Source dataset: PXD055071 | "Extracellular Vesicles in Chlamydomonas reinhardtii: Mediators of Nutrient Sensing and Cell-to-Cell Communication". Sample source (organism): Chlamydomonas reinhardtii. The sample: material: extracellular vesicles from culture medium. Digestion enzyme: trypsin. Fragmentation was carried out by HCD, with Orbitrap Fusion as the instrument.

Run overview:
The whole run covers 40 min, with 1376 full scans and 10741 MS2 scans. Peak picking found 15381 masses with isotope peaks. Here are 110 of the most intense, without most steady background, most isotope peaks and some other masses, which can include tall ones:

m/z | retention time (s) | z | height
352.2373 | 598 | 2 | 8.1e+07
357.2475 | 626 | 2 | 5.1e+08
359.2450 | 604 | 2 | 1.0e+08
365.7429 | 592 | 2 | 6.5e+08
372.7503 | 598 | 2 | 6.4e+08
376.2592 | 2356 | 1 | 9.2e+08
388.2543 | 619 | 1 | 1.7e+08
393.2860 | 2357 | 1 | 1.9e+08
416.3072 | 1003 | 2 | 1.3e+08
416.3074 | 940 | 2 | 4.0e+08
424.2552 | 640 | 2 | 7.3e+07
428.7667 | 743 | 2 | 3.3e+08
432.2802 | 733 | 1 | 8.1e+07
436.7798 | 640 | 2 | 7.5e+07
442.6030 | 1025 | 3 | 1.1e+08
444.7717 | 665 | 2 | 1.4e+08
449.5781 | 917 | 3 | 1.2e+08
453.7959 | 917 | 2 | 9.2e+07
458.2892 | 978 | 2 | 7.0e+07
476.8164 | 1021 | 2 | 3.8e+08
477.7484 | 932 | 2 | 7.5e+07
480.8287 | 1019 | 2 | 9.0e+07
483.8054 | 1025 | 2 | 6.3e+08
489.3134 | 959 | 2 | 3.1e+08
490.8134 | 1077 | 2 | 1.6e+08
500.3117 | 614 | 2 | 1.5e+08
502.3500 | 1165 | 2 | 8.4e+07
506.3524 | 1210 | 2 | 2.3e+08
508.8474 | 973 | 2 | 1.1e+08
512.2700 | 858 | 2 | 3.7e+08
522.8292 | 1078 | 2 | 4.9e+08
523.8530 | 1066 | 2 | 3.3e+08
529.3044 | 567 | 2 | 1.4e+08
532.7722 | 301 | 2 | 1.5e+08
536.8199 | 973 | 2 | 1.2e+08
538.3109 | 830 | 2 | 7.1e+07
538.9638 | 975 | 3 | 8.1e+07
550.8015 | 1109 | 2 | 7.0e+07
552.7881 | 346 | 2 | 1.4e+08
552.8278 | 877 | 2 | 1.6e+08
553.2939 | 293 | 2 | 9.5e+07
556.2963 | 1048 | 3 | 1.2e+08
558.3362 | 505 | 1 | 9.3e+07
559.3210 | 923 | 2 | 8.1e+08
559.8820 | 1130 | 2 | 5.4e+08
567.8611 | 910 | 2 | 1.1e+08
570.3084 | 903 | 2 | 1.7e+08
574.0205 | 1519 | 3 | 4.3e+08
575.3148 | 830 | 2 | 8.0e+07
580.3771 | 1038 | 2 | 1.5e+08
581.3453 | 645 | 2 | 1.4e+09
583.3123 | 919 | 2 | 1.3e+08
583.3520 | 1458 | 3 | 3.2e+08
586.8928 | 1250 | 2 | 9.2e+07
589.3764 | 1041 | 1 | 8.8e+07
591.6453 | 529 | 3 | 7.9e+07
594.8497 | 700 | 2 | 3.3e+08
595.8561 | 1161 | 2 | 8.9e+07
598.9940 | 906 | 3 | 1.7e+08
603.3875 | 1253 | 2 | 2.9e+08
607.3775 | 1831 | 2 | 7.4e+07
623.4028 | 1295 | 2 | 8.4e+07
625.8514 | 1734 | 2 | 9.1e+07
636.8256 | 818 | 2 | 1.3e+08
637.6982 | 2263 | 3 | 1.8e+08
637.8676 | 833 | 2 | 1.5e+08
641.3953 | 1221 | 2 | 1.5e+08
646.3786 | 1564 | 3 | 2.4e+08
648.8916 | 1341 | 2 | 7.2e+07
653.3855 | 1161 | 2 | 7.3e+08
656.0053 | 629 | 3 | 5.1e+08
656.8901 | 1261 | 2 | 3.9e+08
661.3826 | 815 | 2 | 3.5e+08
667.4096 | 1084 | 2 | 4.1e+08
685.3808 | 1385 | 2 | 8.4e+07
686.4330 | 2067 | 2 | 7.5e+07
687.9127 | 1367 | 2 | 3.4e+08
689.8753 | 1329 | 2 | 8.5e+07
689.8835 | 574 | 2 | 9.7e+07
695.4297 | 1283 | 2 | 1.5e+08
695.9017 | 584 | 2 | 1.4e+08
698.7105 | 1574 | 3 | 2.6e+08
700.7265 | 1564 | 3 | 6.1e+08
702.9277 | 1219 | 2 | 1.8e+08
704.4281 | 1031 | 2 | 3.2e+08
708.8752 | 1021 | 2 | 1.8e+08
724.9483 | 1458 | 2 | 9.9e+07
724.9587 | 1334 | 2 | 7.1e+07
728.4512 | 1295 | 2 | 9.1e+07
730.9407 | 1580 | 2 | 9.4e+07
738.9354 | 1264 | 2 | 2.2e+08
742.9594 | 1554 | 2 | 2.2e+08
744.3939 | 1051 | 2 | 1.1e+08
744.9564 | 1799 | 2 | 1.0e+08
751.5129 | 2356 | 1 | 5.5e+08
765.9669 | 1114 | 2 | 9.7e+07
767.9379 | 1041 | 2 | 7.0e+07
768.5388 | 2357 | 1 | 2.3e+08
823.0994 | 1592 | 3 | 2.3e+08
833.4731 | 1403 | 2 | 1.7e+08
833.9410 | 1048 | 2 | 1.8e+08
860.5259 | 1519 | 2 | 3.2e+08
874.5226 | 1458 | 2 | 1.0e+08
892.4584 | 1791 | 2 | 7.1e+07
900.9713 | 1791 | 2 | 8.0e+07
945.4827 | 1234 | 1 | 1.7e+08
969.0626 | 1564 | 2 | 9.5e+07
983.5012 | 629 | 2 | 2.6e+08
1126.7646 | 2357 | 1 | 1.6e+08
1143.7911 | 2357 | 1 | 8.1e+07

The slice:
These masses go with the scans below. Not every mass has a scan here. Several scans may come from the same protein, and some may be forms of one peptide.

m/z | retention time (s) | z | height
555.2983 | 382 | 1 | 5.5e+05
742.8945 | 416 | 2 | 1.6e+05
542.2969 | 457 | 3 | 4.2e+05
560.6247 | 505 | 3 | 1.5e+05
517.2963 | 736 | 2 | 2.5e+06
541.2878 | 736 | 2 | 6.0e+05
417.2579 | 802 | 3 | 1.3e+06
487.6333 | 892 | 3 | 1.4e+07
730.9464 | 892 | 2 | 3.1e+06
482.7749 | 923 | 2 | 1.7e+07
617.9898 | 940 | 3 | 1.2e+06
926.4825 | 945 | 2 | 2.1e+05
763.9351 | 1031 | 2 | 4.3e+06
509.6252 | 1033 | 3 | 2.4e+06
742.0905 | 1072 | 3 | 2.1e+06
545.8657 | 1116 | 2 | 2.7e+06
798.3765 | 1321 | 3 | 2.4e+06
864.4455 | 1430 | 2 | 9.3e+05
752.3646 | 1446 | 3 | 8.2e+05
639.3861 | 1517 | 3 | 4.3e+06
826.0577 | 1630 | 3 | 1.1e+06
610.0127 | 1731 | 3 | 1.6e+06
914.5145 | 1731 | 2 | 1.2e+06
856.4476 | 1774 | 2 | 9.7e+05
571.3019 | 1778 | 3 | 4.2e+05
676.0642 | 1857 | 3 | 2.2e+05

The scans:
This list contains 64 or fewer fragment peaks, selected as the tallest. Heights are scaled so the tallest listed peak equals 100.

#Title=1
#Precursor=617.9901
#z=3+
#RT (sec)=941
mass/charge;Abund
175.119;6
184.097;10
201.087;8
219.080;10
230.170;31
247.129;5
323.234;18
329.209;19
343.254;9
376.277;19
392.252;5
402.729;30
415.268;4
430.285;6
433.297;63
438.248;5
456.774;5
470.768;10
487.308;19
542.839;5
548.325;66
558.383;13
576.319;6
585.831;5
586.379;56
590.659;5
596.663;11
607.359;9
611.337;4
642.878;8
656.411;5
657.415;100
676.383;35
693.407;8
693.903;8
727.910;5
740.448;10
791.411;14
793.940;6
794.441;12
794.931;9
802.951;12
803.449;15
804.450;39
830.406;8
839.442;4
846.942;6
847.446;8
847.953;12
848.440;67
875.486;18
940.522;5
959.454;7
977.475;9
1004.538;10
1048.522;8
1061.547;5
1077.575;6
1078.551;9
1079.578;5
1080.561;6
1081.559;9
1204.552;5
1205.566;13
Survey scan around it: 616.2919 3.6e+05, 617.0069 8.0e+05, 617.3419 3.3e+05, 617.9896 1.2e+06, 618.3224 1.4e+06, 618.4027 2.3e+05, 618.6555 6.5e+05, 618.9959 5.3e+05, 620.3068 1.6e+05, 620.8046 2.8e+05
Explained peaks: y1 = 376.28; y2 = 433.30; y3 = 548.33; y5 = 676.38; y6 = 791.41; y7 = 848.44; y8 = 977.48; y9 = 1048.52; b2 = 430.29; b3 = 487.31; b4 = 586.38; b5 = 657.42; b6 = 804.45; b7 = 875.49; b8 = 1004.54; b9 = 1061.55; b6-CH4SO = 740.45; a4 = 558.38; int(AE) = 201.09; int(AM[Oxidation]) = 219.08; intact tag = 230.17
Match: [TMT6plex]-SLGVAM[Oxidation]AEGDGADGK[TMT6plex] (almost certain)

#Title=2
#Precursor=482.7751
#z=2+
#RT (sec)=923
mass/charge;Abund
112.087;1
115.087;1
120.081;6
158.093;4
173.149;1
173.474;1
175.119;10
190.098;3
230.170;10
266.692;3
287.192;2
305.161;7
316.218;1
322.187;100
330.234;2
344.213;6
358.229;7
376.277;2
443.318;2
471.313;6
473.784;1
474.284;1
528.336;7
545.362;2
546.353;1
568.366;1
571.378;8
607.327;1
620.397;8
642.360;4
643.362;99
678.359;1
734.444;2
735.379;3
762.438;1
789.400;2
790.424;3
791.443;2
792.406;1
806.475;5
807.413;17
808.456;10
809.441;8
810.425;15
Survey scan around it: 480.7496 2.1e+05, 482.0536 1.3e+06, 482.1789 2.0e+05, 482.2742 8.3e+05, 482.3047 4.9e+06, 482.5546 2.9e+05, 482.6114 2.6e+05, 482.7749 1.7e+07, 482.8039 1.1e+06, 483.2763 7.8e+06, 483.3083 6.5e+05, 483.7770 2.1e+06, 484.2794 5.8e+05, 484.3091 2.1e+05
Explained peaks: y1 = 175.12; y2 = 322.19; y6 = 678.36; b1 = 287.19; b2 = 358.23; b3 = 471.31; b4 = 528.34; b5 = 643.36; b6 = 790.42; y1-NH3 = 158.09; y2-NH3 = 305.16; a2 = 330.23; a3 = 443.32; a6 = 762.44; imm R-NH3 = 112.09; imm F = 120.08; intact tag = 230.17
Match: [TMT6plex]-GALGDFR (almost certain)

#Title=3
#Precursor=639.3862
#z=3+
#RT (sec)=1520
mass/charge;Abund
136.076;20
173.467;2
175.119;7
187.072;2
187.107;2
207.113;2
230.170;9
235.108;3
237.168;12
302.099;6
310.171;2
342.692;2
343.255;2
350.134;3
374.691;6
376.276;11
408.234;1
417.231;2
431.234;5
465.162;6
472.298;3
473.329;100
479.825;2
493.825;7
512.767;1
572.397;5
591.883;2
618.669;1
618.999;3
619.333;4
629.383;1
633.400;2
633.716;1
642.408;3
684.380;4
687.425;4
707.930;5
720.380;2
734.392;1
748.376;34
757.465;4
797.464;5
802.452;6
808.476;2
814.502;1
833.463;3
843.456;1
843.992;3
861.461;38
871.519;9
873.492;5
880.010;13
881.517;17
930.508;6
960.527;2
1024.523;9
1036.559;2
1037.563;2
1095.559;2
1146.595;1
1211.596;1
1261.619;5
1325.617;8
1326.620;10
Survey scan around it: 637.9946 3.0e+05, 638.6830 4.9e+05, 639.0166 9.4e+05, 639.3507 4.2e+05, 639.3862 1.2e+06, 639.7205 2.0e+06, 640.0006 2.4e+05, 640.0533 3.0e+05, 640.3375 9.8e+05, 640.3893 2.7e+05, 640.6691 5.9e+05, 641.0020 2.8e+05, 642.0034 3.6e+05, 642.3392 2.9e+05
Explained peaks: y1 = 175.12; y6 = 734.39; y7 = 833.46; y7++ = 417.23; y8 = 930.51; y12++ = 808.48; b4 = 629.38; b5++ = 493.83; b7++ = 591.88; b8++ = 642.41; b9++ = 707.93; b10++ = 757.47; b12++ = 871.52; b8-H2O++ = 633.40; a3 = 473.33; p-NH3+++ = 633.72; int(VTMV) = 431.23; intact tag = 230.17
Match: [TMT6plex]-ASIQK[TMT6plex]PVTMVLDR (almost certain)

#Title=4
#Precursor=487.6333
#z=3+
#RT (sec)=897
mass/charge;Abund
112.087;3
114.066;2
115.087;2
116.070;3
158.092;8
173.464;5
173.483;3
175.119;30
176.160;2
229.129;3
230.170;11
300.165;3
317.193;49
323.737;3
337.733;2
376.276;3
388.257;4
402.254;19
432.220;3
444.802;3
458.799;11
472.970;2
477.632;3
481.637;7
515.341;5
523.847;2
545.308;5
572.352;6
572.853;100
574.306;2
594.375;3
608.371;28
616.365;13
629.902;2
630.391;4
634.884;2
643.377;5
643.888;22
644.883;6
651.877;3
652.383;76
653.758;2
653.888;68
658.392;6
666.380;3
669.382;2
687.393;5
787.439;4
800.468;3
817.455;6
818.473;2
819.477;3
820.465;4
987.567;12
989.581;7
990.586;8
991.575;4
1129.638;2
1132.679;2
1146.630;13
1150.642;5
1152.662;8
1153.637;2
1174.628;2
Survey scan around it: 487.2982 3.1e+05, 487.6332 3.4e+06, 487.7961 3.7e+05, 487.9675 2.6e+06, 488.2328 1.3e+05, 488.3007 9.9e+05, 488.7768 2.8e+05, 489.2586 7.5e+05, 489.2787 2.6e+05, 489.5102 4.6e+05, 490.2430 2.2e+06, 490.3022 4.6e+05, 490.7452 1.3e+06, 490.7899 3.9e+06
Explained peaks: y1 = 175.12; y3 = 317.19; y4 = 432.22; y5 = 545.31; y6 = 658.39; y7 = 787.44; b2++ = 337.73; b3++ = 402.25; b4++ = 458.80; b5++ = 515.34; b6++ = 572.85; b7++ = 608.37; b8++ = 643.89; y1-NH3 = 158.09; y2-NH3 = 229.13; y3-NH3 = 300.17; b8-H2O++ = 634.88; p-H2O+++ = 481.64; imm R-NH3 = 112.09; intact tag = 230.17
Match: [TMT6plex]-SK[TMT6plex]EILDAAR (almost certain)

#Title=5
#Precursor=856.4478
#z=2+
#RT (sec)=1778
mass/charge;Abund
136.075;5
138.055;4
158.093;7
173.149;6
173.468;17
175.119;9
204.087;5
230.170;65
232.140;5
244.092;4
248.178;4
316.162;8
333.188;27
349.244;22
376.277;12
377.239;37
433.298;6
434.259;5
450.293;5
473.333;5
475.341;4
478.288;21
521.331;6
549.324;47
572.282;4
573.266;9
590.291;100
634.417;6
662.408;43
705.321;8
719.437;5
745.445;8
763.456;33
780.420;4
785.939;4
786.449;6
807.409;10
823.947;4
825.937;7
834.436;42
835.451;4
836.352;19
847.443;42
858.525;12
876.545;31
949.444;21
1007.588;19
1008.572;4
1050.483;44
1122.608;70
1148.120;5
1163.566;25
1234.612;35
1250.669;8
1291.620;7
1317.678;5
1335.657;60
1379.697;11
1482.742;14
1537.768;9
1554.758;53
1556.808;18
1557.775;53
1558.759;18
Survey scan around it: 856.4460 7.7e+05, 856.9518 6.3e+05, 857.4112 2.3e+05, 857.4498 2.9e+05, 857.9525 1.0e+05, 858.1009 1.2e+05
Explained peaks: y1 = 175.12; y2 = 232.14; y3 = 333.19; y5 = 590.29; y6 = 705.32; y7 = 836.35; y8 = 949.44; y9 = 1050.48; y10 = 1163.57; y11 = 1234.61; y12 = 1335.66; b1 = 377.24; b2 = 478.29; b3 = 549.32; b4 = 662.41; b5 = 763.46; b6 = 876.55; b7 = 1007.59; b8 = 1122.61; b9 = 1250.67; b10 = 1379.70; b12 = 1537.77; y1-NH3 = 158.09; y3-NH3 = 316.16; y5-H2O = 572.28; y5-NH3 = 573.27; b5-H2O = 745.45; b6-H2O = 858.53; a1 = 349.24; a2 = 450.29; a3 = 521.33; a4 = 634.42; p-H2O++ = 847.44; int(DQ) = 244.09; intact tag = 230.17
Match: [TMT6plex]-FTAITLMDQETGR (almost certain)

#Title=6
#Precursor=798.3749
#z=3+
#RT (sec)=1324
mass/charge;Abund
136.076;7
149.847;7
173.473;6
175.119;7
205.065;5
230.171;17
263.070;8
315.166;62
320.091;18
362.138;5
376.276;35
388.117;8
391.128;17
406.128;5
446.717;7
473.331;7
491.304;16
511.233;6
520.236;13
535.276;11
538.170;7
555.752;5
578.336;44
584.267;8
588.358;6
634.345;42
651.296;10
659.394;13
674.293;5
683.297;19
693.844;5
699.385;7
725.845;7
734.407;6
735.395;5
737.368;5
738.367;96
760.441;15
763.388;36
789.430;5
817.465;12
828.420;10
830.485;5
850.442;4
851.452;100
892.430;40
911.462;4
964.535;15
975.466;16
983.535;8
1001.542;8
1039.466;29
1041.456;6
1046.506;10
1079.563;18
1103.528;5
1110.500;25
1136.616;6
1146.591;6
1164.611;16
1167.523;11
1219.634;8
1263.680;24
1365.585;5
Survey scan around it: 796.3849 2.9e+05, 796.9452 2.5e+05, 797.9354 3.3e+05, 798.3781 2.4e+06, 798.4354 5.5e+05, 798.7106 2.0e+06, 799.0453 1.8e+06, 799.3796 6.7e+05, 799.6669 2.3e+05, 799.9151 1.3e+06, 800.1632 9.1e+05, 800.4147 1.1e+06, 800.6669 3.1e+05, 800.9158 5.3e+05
Explained peaks: y1 = 376.28; y2 = 491.30; y3 = 578.34; y4 = 738.37; y5 = 851.45; y6 = 964.54; y7 = 1079.56; b7 = 1039.47; b8 = 1110.50; b9 = 1167.52; b11-CH4SO = 1365.59; int(GM[Oxidation]D) = 320.09; int(AGM[Oxidation]D) = 391.13; intact tag = 230.17
Match: [TMT6plex]-M[Dioxidation]SAVEEMAGM[Oxidation]DILC[Carbamidomethyl]SDK[TMT6plex] (more likely than not); [TMT6plex]-MSAVEEM[Dioxidation]AGM[Oxidation]DILC[Carbamidomethyl]SDK[TMT6plex] (less likely)
The fragments leave the site open.

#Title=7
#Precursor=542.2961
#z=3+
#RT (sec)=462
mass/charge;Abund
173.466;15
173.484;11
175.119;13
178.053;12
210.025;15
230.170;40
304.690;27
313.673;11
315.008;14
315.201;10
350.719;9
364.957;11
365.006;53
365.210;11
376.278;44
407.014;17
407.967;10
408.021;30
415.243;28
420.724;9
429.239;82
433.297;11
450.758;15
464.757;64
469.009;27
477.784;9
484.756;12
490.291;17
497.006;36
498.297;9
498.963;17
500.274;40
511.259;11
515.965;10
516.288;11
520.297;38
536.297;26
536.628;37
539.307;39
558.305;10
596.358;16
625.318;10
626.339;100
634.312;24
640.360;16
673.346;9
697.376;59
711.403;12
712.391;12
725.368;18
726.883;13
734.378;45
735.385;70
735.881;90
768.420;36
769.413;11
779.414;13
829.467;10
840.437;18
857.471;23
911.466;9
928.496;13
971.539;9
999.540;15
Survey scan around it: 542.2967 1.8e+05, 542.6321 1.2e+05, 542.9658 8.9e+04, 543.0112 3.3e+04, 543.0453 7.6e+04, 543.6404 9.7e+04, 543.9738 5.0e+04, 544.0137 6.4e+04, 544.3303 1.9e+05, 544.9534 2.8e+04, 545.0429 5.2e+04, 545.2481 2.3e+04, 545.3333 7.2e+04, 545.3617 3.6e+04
Explained peaks: y1 = 376.28; y2 = 539.31; y3 = 626.34; y3++ = 313.67; y4 = 697.38; y5 = 768.42; y7++ = 484.76; b6 = 857.47; b6++ = 429.24; b7 = 928.50; b7++ = 464.76; b8 = 999.54; b8++ = 500.27; b4-NH3 = 640.36; b5-NH3 = 711.40; b6-NH3 = 840.44; b6-NH3++ = 420.72; b7-NH3 = 911.47; p-H2O+++ = 536.30; p-NH3+++ = 536.63; intact tag = 230.17
Match: [TMT6plex]-RPSSAEAASM[Dioxidation]K[TMT6plex] (highly likely)

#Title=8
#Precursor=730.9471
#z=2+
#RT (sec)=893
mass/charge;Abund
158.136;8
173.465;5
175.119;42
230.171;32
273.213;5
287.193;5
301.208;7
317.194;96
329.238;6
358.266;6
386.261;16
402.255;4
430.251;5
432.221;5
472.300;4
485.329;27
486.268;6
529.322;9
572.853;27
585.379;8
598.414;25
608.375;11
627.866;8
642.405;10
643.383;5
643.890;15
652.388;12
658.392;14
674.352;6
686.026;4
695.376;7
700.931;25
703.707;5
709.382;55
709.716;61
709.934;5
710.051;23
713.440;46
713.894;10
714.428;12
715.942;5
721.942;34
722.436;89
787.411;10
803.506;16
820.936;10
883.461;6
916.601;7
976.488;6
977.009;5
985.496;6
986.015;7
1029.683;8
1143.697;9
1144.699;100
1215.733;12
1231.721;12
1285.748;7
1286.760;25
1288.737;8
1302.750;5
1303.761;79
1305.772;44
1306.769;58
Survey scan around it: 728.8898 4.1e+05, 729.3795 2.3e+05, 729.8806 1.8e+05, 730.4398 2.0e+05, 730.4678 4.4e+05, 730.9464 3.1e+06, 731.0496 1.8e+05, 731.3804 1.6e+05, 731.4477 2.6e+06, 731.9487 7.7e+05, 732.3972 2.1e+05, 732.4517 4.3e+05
Same neutral mass as scan 4, in a different charge state and at about the same time. The peaks in common include that scan's b6++, b7++, b8++, y1, y3, y4 and y6.
Explained peaks: y1 = 175.12; y3 = 317.19; y4 = 432.22; y6 = 658.39; b3 = 803.51; b4 = 916.60; b5 = 1029.68; b6 = 1144.70; b6++ = 572.85; b7 = 1215.73; b7++ = 608.38; b8 = 1286.76; b8++ = 643.89; p-H2O++ = 721.94; p-NH3++ = 722.44; intact tag = 230.17
Match: [TMT6plex]-SK[TMT6plex]EILDAAR (highly likely); [TMT6plex]-K[TMT6plex]SEILDAAR (less likely)
These differ by one swap of neighbours.

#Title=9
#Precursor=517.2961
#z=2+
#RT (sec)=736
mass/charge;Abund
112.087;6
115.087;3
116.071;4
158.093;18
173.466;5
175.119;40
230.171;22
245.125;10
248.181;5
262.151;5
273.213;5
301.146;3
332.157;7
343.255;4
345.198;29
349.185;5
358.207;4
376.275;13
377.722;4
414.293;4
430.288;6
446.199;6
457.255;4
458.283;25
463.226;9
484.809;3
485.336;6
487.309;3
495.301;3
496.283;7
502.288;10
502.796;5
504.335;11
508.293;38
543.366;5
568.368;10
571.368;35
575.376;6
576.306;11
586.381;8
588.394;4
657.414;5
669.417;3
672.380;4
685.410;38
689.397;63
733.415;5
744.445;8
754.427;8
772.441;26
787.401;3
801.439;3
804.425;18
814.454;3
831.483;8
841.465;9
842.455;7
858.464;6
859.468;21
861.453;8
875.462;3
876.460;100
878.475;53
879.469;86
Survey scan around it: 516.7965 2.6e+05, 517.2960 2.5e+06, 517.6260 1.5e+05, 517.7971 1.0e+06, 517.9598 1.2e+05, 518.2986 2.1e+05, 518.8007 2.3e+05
Explained peaks: y1 = 175.12; y2 = 262.15; y3 = 349.19; y4 = 463.23; y5 = 576.31; y6 = 689.40; b1 = 345.20; b2 = 458.28; b3 = 571.37; b4 = 685.41; b5 = 772.44; b6 = 859.47; y1-NH3 = 158.09; y2-NH3 = 245.13; y3-NH3 = 332.16; y4-NH3 = 446.20; b5-H2O = 754.43; b6-H2O = 841.47; b6-NH3 = 842.46; a2 = 430.29; a3 = 543.37; a4 = 657.41; a5 = 744.45; a6 = 831.48; p-H2O++ = 508.29; imm R-NH3 = 112.09; intact tag = 230.17
Match: [TMT6plex]-DLLNSSR (almost certain)

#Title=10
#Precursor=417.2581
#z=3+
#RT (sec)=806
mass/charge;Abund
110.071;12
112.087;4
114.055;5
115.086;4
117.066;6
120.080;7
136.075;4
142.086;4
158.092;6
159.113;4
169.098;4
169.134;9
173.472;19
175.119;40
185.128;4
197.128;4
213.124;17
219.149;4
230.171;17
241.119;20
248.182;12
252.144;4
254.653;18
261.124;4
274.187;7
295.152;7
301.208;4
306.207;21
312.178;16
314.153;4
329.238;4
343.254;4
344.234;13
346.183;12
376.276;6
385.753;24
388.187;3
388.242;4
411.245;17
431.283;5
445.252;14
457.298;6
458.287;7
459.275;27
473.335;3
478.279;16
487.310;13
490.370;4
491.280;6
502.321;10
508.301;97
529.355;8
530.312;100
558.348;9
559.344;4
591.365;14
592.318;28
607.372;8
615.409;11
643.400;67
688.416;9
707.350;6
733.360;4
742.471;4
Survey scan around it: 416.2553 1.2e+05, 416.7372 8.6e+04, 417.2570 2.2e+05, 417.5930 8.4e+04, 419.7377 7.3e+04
Explained peaks: y1 = 175.12; y2 = 312.18; y3 = 411.25; y4 = 508.30; y4++ = 254.65; y5 = 607.37; b1 = 301.21; b2 = 388.24; b3 = 459.28; b4 = 530.31; b5 = 643.40; b6 = 742.47; y1-NH3 = 158.09; y2-NH3 = 295.15; y4-NH3 = 491.28; a3 = 431.28; a4 = 502.32; int(VP-CO) = 169.13; int(AL) = 185.13; int(VP) = 197.13; imm H = 110.07; imm R-NH3 = 112.09; intact tag = 230.17
Match: [TMT6plex]-ASAALVPVHR (almost certain)

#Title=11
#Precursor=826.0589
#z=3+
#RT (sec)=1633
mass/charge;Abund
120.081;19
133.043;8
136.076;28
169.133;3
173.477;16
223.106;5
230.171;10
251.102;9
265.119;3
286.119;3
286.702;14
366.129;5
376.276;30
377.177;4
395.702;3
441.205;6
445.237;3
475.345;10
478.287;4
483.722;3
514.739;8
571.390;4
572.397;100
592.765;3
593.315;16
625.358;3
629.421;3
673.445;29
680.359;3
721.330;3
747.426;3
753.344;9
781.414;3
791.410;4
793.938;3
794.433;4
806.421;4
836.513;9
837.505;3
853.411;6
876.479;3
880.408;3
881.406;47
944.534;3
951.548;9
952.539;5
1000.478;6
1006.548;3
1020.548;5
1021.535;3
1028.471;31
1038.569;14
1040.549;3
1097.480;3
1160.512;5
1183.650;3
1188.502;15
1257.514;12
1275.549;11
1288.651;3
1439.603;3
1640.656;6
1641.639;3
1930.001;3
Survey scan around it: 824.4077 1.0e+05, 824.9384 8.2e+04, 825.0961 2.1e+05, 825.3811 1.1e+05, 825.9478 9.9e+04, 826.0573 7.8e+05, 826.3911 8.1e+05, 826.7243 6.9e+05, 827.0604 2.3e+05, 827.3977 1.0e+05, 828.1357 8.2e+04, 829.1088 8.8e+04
Explained peaks: y1 = 376.28; y2 = 475.35; y3 = 572.40; y3++ = 286.70; y4 = 673.45; y5 = 836.51; y7 = 1038.57; b2 = 478.29; b3 = 593.32; b4 = 753.34; b5 = 881.41; b6 = 1028.47; b7 = 1188.50; b11 = 1640.66; y7-H2O = 1020.55; y7-NH3 = 1021.54; y12-H2O++ = 853.41; b8-H2O = 1257.51; a6 = 1000.48; a7 = 1160.51; int(SY-CO) = 223.11; int(SY) = 251.10; int(YT) = 265.12; int(YSD) = 366.13; imm F = 120.08; imm C(cam) = 133.04; imm Y = 136.08; intact tag = 230.17
Match: [TMT6plex]-FTDC[Carbamidomethyl]QFC[Carbamidomethyl]SYSDYTPVK[TMT6plex] (almost certain)

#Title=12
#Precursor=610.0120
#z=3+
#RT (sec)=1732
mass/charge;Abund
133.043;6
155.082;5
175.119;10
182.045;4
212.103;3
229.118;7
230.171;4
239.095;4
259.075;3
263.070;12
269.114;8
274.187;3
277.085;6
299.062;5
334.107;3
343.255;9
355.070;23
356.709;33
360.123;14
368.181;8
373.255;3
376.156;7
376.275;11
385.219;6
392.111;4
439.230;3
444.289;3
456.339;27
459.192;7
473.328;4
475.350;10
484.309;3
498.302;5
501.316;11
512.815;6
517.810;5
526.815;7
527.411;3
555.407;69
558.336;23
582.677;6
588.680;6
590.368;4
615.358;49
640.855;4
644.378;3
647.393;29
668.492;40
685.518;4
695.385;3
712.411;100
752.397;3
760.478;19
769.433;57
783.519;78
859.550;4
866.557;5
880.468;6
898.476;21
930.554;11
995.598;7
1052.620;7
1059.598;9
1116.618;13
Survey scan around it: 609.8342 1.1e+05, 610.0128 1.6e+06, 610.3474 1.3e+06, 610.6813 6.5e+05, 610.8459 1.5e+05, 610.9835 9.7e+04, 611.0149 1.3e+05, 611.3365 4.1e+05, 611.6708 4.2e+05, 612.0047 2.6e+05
Explained peaks: y1 = 175.12; y2 = 274.19; y3 = 373.26; y4 = 444.29; y5 = 501.32; y6 = 558.34; y7 = 615.36; y8 = 712.41; y8++ = 356.71; y9 = 769.43; y9++ = 385.22; y10 = 898.48; b1 = 343.26; b2 = 456.34; b3 = 555.41; b4 = 668.49; b5 = 783.52; b6 = 930.55; b7 = 1059.60; b8 = 1116.62; y8-NH3 = 695.39; y10-H2O = 880.47; b6-CH4SO = 866.56; b7-CH4SO = 995.60; b8-CH4SO = 1052.62; a3 = 527.41; p-CH4SO+++ = 588.68; int(GP) = 155.08; int(GPG) = 212.10; int(LD) = 229.12; int(M[Oxidation]E-H2O) = 259.08; int(DM[Oxidation]) = 263.07; int(M[Oxidation]E) = 277.09; int(M[Oxidation]EG) = 334.11; int(LDM[Oxidation]) = 376.16; int(DM[Oxidation]E) = 392.11; int(PGGGAV) = 439.23; intact tag = 230.17
Match: [TMT6plex]-LLVLDM[Oxidation]EGPGGGAVVR (almost certain)

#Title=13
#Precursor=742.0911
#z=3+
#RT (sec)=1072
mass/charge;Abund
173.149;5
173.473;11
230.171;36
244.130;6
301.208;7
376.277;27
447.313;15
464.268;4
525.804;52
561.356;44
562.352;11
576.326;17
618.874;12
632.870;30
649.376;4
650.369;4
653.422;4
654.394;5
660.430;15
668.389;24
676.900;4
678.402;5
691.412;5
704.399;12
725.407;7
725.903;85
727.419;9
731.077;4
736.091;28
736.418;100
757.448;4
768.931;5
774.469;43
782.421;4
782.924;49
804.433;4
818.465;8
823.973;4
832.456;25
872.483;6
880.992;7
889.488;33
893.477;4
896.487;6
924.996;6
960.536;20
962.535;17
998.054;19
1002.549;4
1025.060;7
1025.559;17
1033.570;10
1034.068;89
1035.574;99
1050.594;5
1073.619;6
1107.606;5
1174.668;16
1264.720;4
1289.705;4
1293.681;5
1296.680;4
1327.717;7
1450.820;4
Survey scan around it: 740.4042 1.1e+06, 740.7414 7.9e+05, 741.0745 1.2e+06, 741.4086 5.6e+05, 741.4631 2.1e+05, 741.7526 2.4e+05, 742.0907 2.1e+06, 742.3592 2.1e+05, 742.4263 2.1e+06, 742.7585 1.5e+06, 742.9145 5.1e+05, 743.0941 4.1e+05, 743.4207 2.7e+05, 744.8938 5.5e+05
Explained peaks: y1 = 376.28; y2 = 447.31; y3 = 561.36; y4 = 660.43; y5 = 774.47; y6 = 889.49; y7 = 960.54; y8 = 1073.62; y9 = 1174.67; y10 = 1289.71; y11++ = 823.97; y12++ = 880.99; y13++ = 962.54; b1 = 301.21; b2 = 464.27; b5 = 1050.59; b5++ = 525.80; b6++ = 576.33; b7 = 1264.72; b7++ = 632.87; b8++ = 668.39; b9 = 1450.82; b9++ = 725.90; b10++ = 782.92; b11++ = 832.46; b13++ = 925.00; y5-NH3 = 757.45; y6-NH3 = 872.48; b5-NH3 = 1033.57; p-H2O+++ = 736.09; p-NH3+++ = 736.42; intact tag = 230.17
Match: [TMT6plex]-AYNK[TMT6plex]DTLADNVNAK[TMT6plex] (almost certain)

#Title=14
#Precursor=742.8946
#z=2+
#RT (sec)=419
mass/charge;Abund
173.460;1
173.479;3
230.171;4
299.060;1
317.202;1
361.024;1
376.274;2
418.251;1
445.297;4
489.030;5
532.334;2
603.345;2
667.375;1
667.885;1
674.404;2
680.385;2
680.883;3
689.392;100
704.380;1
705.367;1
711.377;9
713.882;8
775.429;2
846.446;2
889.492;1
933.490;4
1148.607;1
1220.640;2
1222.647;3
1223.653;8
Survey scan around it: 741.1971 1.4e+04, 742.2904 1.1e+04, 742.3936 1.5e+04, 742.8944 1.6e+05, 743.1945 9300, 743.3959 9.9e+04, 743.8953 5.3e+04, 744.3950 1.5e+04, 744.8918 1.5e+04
Explained peaks: nothing assigned
Match: none found

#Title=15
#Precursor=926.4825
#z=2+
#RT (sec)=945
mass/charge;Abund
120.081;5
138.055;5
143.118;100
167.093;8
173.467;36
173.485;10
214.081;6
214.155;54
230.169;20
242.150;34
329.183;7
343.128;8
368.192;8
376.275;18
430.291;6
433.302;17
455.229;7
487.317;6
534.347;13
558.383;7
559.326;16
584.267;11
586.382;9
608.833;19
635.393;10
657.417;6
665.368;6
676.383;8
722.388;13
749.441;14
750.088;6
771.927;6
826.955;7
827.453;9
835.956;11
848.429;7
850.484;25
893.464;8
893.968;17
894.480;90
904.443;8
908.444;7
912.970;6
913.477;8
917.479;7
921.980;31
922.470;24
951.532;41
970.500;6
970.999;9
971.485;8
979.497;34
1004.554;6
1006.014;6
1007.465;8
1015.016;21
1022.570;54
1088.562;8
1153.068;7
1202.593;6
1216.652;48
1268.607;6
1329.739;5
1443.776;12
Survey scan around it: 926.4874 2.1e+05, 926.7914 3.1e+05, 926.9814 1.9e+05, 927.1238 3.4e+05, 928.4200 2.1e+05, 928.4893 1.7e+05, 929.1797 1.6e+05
Same neutral mass as scan 1, in a different charge state and at about the same time. Shared peaks include scan 1's b3, b4, b5, b8, y1, y2, y5 and y7.
Explained peaks: y1 = 376.28; y2 = 433.30; y5 = 676.38; y7 = 848.43; b2 = 430.29; b3 = 487.32; b4 = 586.38; b5 = 657.42; b8 = 1004.55; y11-CH4SO = 1202.59; a4 = 558.38; p-H2O++ = 917.48
Match: [TMT6plex]-SLGVAM[Oxidation]AEGDGADGK[TMT6plex] (highly likely)

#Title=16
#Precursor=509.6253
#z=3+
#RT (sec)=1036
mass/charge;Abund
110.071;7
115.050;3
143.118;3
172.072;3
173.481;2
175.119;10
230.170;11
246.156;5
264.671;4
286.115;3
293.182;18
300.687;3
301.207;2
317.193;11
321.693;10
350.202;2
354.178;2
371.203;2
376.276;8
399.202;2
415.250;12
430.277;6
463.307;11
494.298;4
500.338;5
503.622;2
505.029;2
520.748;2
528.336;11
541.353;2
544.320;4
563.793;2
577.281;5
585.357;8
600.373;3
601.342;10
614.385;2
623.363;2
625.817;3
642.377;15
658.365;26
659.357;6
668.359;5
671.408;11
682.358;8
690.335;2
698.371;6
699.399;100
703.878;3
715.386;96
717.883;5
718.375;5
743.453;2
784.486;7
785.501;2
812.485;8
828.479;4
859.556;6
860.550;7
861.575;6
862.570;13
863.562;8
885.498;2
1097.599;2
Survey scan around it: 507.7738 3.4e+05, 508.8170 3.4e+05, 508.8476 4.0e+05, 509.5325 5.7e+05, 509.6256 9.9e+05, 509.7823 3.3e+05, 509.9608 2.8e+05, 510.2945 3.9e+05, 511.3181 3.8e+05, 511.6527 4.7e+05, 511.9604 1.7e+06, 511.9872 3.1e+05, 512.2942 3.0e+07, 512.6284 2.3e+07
Explained peaks: y1 = 175.12; y2 = 246.16; y3 = 317.19; y4 = 430.28; y5 = 544.32; y6 = 601.34; y7 = 658.37; y8 = 715.39; y10 = 885.50; b1 = 301.21; b3 = 415.25; b4 = 528.34; b5 = 585.36; b6 = 642.38; b7 = 699.40; b8 = 812.49; b12 = 1097.60; a4 = 500.34; a6 = 614.39; a7 = 671.41; a8 = 784.49; p-H2O+++ = 503.62; int(GG) = 115.05; int(GN) = 172.07; int(GGGN) = 286.12; intact tag = 230.17
Match: [TMT6plex]-AGGLGGGLGGGNIAAR (almost certain)

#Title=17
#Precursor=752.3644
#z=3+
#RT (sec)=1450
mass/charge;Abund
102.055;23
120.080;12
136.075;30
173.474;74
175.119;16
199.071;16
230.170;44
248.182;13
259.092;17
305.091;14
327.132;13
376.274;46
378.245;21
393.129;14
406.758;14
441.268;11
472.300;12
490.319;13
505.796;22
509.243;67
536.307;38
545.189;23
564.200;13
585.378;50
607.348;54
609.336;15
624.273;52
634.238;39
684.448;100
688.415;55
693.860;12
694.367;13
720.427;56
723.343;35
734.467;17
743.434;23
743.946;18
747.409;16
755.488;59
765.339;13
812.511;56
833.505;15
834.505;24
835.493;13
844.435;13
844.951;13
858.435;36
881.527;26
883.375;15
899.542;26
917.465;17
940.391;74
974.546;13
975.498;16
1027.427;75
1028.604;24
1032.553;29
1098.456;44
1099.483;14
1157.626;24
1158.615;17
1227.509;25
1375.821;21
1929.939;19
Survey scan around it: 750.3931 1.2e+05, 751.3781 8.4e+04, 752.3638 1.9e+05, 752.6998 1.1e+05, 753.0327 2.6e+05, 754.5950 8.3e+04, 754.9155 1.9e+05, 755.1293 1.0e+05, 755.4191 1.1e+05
Explained peaks: y1 = 175.12; y5 = 509.24; y6 = 624.27; y7 = 723.34; y8 = 883.38; y9 = 940.39; y10 = 1027.43; y11 = 1098.46; y12 = 1227.51; b2 = 472.30; b3 = 585.38; b4 = 684.45; b5 = 755.49; b6 = 812.51; b7 = 899.54; b9 = 1157.63; b7-H2O = 881.53; int(EE) = 259.09; int(SGC[Carbamidomethyl]) = 305.09; imm E = 102.06; imm Y = 136.08; intact tag = 230.17
Match: [TMT6plex]-LELVAGSEEASGC[Carbamidomethyl]VDGGYGR (almost certain)

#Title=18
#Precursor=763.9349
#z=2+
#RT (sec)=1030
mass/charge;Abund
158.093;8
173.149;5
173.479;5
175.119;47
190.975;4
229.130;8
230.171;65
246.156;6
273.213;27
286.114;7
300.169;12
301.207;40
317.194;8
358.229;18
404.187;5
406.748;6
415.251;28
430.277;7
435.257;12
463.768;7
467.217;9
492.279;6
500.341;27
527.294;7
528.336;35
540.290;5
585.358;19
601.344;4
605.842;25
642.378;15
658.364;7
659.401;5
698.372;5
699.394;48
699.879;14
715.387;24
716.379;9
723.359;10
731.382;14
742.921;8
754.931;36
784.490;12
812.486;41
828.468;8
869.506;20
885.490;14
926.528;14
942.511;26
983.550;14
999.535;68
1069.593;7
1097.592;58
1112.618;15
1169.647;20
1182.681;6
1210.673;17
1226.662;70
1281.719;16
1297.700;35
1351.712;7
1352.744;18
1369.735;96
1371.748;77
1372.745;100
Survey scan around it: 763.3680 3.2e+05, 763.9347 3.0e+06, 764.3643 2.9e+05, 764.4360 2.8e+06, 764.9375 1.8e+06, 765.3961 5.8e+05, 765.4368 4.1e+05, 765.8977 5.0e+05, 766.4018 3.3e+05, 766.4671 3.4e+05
The same neutral mass as scan 16, at another charge and at about the same time. Shared peaks include that scan's y1, y2, y3, y4, y6, y7, y8 and y10.
Explained peaks: y1 = 175.12; y2 = 246.16; y3 = 317.19; y4 = 430.28; y6 = 601.34; y7 = 658.36; y8 = 715.39; y9 = 828.47; y10 = 885.49; y11 = 942.51; y12 = 999.54; y13 = 1112.62; y14 = 1169.65; y15 = 1226.66; b1 = 301.21; b2 = 358.23; b3 = 415.25; b4 = 528.34; b5 = 585.36; b6 = 642.38; b7 = 699.39; b8 = 812.49; b9 = 869.51; b10 = 926.53; b11 = 983.55; b12 = 1097.59; b13 = 1210.67; b14 = 1281.72; b15 = 1352.74; y1-NH3 = 158.09; y2-NH3 = 229.13; y3-NH3 = 300.17; y5-NH3 = 527.29; a1 = 273.21; a4 = 500.34; a8 = 784.49; a12 = 1069.59; a13 = 1182.68; p-H2O++ = 754.93; int(GGGN) = 286.11; intact tag = 230.17
Match: [TMT6plex]-AGGLGGGLGGGNIAAR (almost certain)

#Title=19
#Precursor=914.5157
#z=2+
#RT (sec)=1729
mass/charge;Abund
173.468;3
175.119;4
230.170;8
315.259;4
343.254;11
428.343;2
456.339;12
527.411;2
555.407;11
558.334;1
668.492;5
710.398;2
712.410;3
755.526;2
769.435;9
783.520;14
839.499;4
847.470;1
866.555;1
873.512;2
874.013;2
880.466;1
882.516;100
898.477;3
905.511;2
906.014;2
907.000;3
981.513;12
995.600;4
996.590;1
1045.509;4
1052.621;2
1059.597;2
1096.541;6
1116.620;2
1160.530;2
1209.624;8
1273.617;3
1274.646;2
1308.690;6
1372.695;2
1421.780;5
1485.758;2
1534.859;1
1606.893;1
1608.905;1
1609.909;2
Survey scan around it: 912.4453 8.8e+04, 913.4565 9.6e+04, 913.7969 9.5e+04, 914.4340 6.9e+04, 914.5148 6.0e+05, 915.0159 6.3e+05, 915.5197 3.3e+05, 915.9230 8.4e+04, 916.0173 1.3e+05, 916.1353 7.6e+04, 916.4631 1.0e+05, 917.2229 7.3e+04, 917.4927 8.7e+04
The same neutral mass as scan 12, in a different charge state and at about the same time. Shared peaks include scan 12's b5, b7, b8, y1, y6, y8, y9 and y10.
Explained peaks: y1 = 175.12; y6 = 558.33; y8 = 712.41; y9 = 769.44; y10 = 898.48; y11 = 1045.51; y12 = 1160.53; y13 = 1273.62; y14 = 1372.70; b1 = 343.25; b2 = 456.34; b3 = 555.41; b4 = 668.49; b5 = 783.52; b7 = 1059.60; b8 = 1116.62; y10-H2O = 880.47; y11-CH4SO = 981.51; y12-CH4SO = 1096.54; y13-CH4SO = 1209.62; y14-CH4SO = 1308.69; y15-CH4SO = 1421.78; b6-CH4SO = 866.56; b7-CH4SO = 995.60; b8-CH4SO = 1052.62; a1 = 315.26; a2 = 428.34; a3 = 527.41; a5 = 755.53; p-CH4SO++ = 882.52; p-H2O++ = 905.51; intact tag = 230.17; p-H2O++ isotope = 906.01
Match: [TMT6plex]-LLVLDM[Oxidation]EGPGGGAVVR (almost certain)

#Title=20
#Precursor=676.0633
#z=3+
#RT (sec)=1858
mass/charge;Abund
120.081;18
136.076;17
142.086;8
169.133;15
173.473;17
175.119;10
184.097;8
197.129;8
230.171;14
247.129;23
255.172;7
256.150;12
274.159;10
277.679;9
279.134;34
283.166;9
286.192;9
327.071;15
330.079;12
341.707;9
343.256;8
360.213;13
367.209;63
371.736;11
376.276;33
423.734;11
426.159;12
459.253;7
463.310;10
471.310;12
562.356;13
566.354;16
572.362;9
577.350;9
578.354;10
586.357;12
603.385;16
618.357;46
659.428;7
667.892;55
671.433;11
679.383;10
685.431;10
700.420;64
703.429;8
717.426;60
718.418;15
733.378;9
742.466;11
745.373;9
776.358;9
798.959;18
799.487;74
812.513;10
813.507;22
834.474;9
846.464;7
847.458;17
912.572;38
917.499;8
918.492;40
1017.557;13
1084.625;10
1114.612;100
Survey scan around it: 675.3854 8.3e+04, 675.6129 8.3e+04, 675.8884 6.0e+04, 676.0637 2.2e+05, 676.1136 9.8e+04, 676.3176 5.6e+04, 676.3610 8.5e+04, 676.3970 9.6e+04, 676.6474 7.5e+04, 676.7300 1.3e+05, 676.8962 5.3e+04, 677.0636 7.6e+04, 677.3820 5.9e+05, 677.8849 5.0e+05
Explained peaks: y1 = 175.12; y5 = 603.39; y6 = 718.42; y7 = 847.46; y8 = 918.49; y9 = 1017.56; y10 = 1114.61; b1 = 343.26; b2 = 471.31; b3 = 572.36; b4 = 700.42; b5 = 799.49; b6 = 912.57; y5-NH3 = 586.36; intact tag = 230.17
Match: [TMT6plex]-IQTQVLPVAEDTITIR (almost certain)

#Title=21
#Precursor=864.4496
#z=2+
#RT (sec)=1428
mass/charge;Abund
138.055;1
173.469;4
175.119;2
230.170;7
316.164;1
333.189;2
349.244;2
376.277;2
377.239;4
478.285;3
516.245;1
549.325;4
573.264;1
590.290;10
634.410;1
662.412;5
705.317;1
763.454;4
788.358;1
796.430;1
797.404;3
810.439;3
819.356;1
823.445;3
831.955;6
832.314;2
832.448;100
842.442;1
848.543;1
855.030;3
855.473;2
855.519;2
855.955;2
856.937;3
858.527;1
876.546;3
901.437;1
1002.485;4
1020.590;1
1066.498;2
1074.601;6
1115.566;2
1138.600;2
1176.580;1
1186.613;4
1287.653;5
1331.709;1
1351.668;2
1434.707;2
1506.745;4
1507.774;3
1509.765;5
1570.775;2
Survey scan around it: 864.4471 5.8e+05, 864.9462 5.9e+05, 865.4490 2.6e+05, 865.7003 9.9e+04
Against scan 5, this peptide measures about 16.00 Da heavier. Shared peaks include scan 5's b3, b4, b5, b6, y1, y3, y5 and y6. Moved by the same mass: scan 5's b8 to 1138.60, y9 to 1066.50, y12 to 1351.67.
Explained peaks: y1 = 175.12; y3 = 333.19; y5 = 590.29; y6 = 705.32; y9 = 1066.50; y12 = 1351.67; b1 = 377.24; b2 = 478.29; b3 = 549.33; b4 = 662.41; b5 = 763.45; b6 = 876.55; b8 = 1138.60; y3-NH3 = 316.16; y5-NH3 = 573.26; y7-CH4SO = 788.36; y8-CH4SO = 901.44; y9-CH4SO = 1002.49; y10-CH4SO = 1115.57; y11-CH4SO = 1186.61; y12-CH4SO = 1287.65; b6-H2O = 858.53; b8-CH4SO = 1074.60; b10-CH4SO = 1331.71; a1 = 349.24; a4 = 634.41; a6 = 848.54; p-CH4SO++ = 832.45; intact tag = 230.17
Match: [TMT6plex]-FTAITLM[Oxidation]DQETGR (almost certain)

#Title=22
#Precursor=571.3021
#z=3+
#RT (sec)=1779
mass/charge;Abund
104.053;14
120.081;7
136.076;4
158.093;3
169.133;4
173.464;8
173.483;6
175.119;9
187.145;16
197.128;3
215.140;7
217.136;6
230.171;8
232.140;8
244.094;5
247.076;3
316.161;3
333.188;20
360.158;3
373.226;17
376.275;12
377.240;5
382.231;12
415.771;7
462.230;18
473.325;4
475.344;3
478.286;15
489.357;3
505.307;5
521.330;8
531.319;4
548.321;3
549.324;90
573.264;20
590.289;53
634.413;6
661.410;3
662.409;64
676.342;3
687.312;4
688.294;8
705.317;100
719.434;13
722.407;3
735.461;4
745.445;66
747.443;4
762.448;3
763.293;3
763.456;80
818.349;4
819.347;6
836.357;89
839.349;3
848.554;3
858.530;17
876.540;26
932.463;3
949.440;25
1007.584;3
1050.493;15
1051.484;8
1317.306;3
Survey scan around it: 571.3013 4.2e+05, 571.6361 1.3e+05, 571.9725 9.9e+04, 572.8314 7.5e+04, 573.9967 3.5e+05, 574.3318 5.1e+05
The same neutral mass as scan 5, at another charge and at about the same time. Recurring here: scan 5's y1, y2, y3, y5, y6, y7, y8 and y9.
Explained peaks: y1 = 175.12; y2 = 232.14; y3 = 333.19; y4 = 462.23; y5 = 590.29; y6 = 705.32; y7 = 836.36; y8 = 949.44; y9 = 1050.49; b1 = 377.24; b2 = 478.29; b3 = 549.32; b4 = 662.41; b5 = 763.46; b6 = 876.54; b7 = 1007.58; y1-NH3 = 158.09; y3-NH3 = 316.16; y5-NH3 = 573.26; y6-H2O = 687.31; y6-NH3 = 688.29; y7-H2O = 818.35; b5-H2O = 745.45; b6-H2O = 858.53; a3 = 521.33; a4 = 634.41; a5 = 735.46; int(IT-CO) = 187.15; int(IT-H2O) = 197.13; int(IT) = 215.14; int(DQ) = 244.09; int(MD) = 247.08; int(LMD) = 360.16; imm M = 104.05; imm F = 120.08; intact tag = 230.17
Match: [TMT6plex]-FTAITLMDQETGR (almost certain)

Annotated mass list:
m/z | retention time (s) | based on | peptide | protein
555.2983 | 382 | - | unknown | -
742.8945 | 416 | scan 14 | unknown | -
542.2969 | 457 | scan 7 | [TMT6plex]-RPSSAEAASM[Dioxidation]K[TMT6plex] | BTB domain-containing protein (A0A2K3DX97)
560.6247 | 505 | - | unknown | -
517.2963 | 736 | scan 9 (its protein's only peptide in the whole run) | [TMT6plex]-DLLNSSR | amidophosphoribosyltransferase (A0A2K3DSL4) (rests on one peptide)
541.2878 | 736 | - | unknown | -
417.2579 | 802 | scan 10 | [TMT6plex]-ASAALVPVHR | PMA2
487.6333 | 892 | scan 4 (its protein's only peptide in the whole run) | [TMT6plex]-SK[TMT6plex]EILDAAR | Nucleolar protein 56 (A0A2K3D4E7) (rests on one peptide)
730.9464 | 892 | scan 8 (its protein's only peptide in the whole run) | [TMT6plex]-SK[TMT6plex]EILDAAR | Nucleolar protein 56 (A0A2K3D4E7) (rests on one peptide)
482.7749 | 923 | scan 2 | [TMT6plex]-GALGDFR | PMA2
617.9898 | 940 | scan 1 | [TMT6plex]-SLGVAM[Oxidation]AEGDGADGK[TMT6plex] | PMA2
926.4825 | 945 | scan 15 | [TMT6plex]-SLGVAM[Oxidation]AEGDGADGK[TMT6plex] | PMA2
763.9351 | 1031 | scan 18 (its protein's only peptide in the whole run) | [TMT6plex]-AGGLGGGLGGGNIAAR | YdbS-like PH domain-containing protein (A0A2K3E6F2) (rests on one peptide)
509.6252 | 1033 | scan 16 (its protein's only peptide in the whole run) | [TMT6plex]-AGGLGGGLGGGNIAAR | YdbS-like PH domain-containing protein (A0A2K3E6F2) (rests on one peptide)
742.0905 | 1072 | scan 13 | [TMT6plex]-AYNK[TMT6plex]DTLADNVNAK[TMT6plex] | PMA2
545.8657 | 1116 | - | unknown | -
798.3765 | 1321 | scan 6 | [TMT6plex]-M[Dioxidation]SAVEEMAGM[Oxidation]DILC[Carbamidomethyl]SDK[TMT6plex] (site uncertain) | PMA2
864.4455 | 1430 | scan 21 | [TMT6plex]-FTAITLM[Oxidation]DQETGR | PMA2
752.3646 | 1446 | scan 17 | [TMT6plex]-LELVAGSEEASGC[Carbamidomethyl]VDGGYGR | BTB domain-containing protein (A0A2K3DX97)
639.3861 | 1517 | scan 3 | [TMT6plex]-ASIQK[TMT6plex]PVTMVLDR | PMA2
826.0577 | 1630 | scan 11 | [TMT6plex]-FTDC[Carbamidomethyl]QFC[Carbamidomethyl]SYSDYTPVK[TMT6plex] | PMA2
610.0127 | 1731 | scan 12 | [TMT6plex]-LLVLDM[Oxidation]EGPGGGAVVR | BTB domain-containing protein (A0A2K3DX97)
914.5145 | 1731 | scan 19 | [TMT6plex]-LLVLDM[Oxidation]EGPGGGAVVR | BTB domain-containing protein (A0A2K3DX97)
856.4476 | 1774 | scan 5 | [TMT6plex]-FTAITLMDQETGR | PMA2
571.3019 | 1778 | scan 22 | [TMT6plex]-FTAITLMDQETGR | PMA2
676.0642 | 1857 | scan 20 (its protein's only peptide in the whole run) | [TMT6plex]-IQTQVLPVAEDTITIR | Flavodoxin-like domain-containing protein (A0A2K3CSH6) (rests on one peptide)

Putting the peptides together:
- Scans 1, 2, 3, 5, 6, 10, 11, 13, 15, 21 and 22: 8 peptides of Plasma membrane ATPase (PMA2, Q93Z22). These scans cover residues 332-348, 424-436, 452-465, 476-490, 562-568, 896-911 and 1010-1032 of its 1081 residues.
- Scans 7, 12, 17 and 19: 3 peptides of BTB domain-containing protein (CHLRE_03g174200v5, A0A2K3DX97). These scans cover residues 226-245, 263-278 and 354-364 of its 801 residues.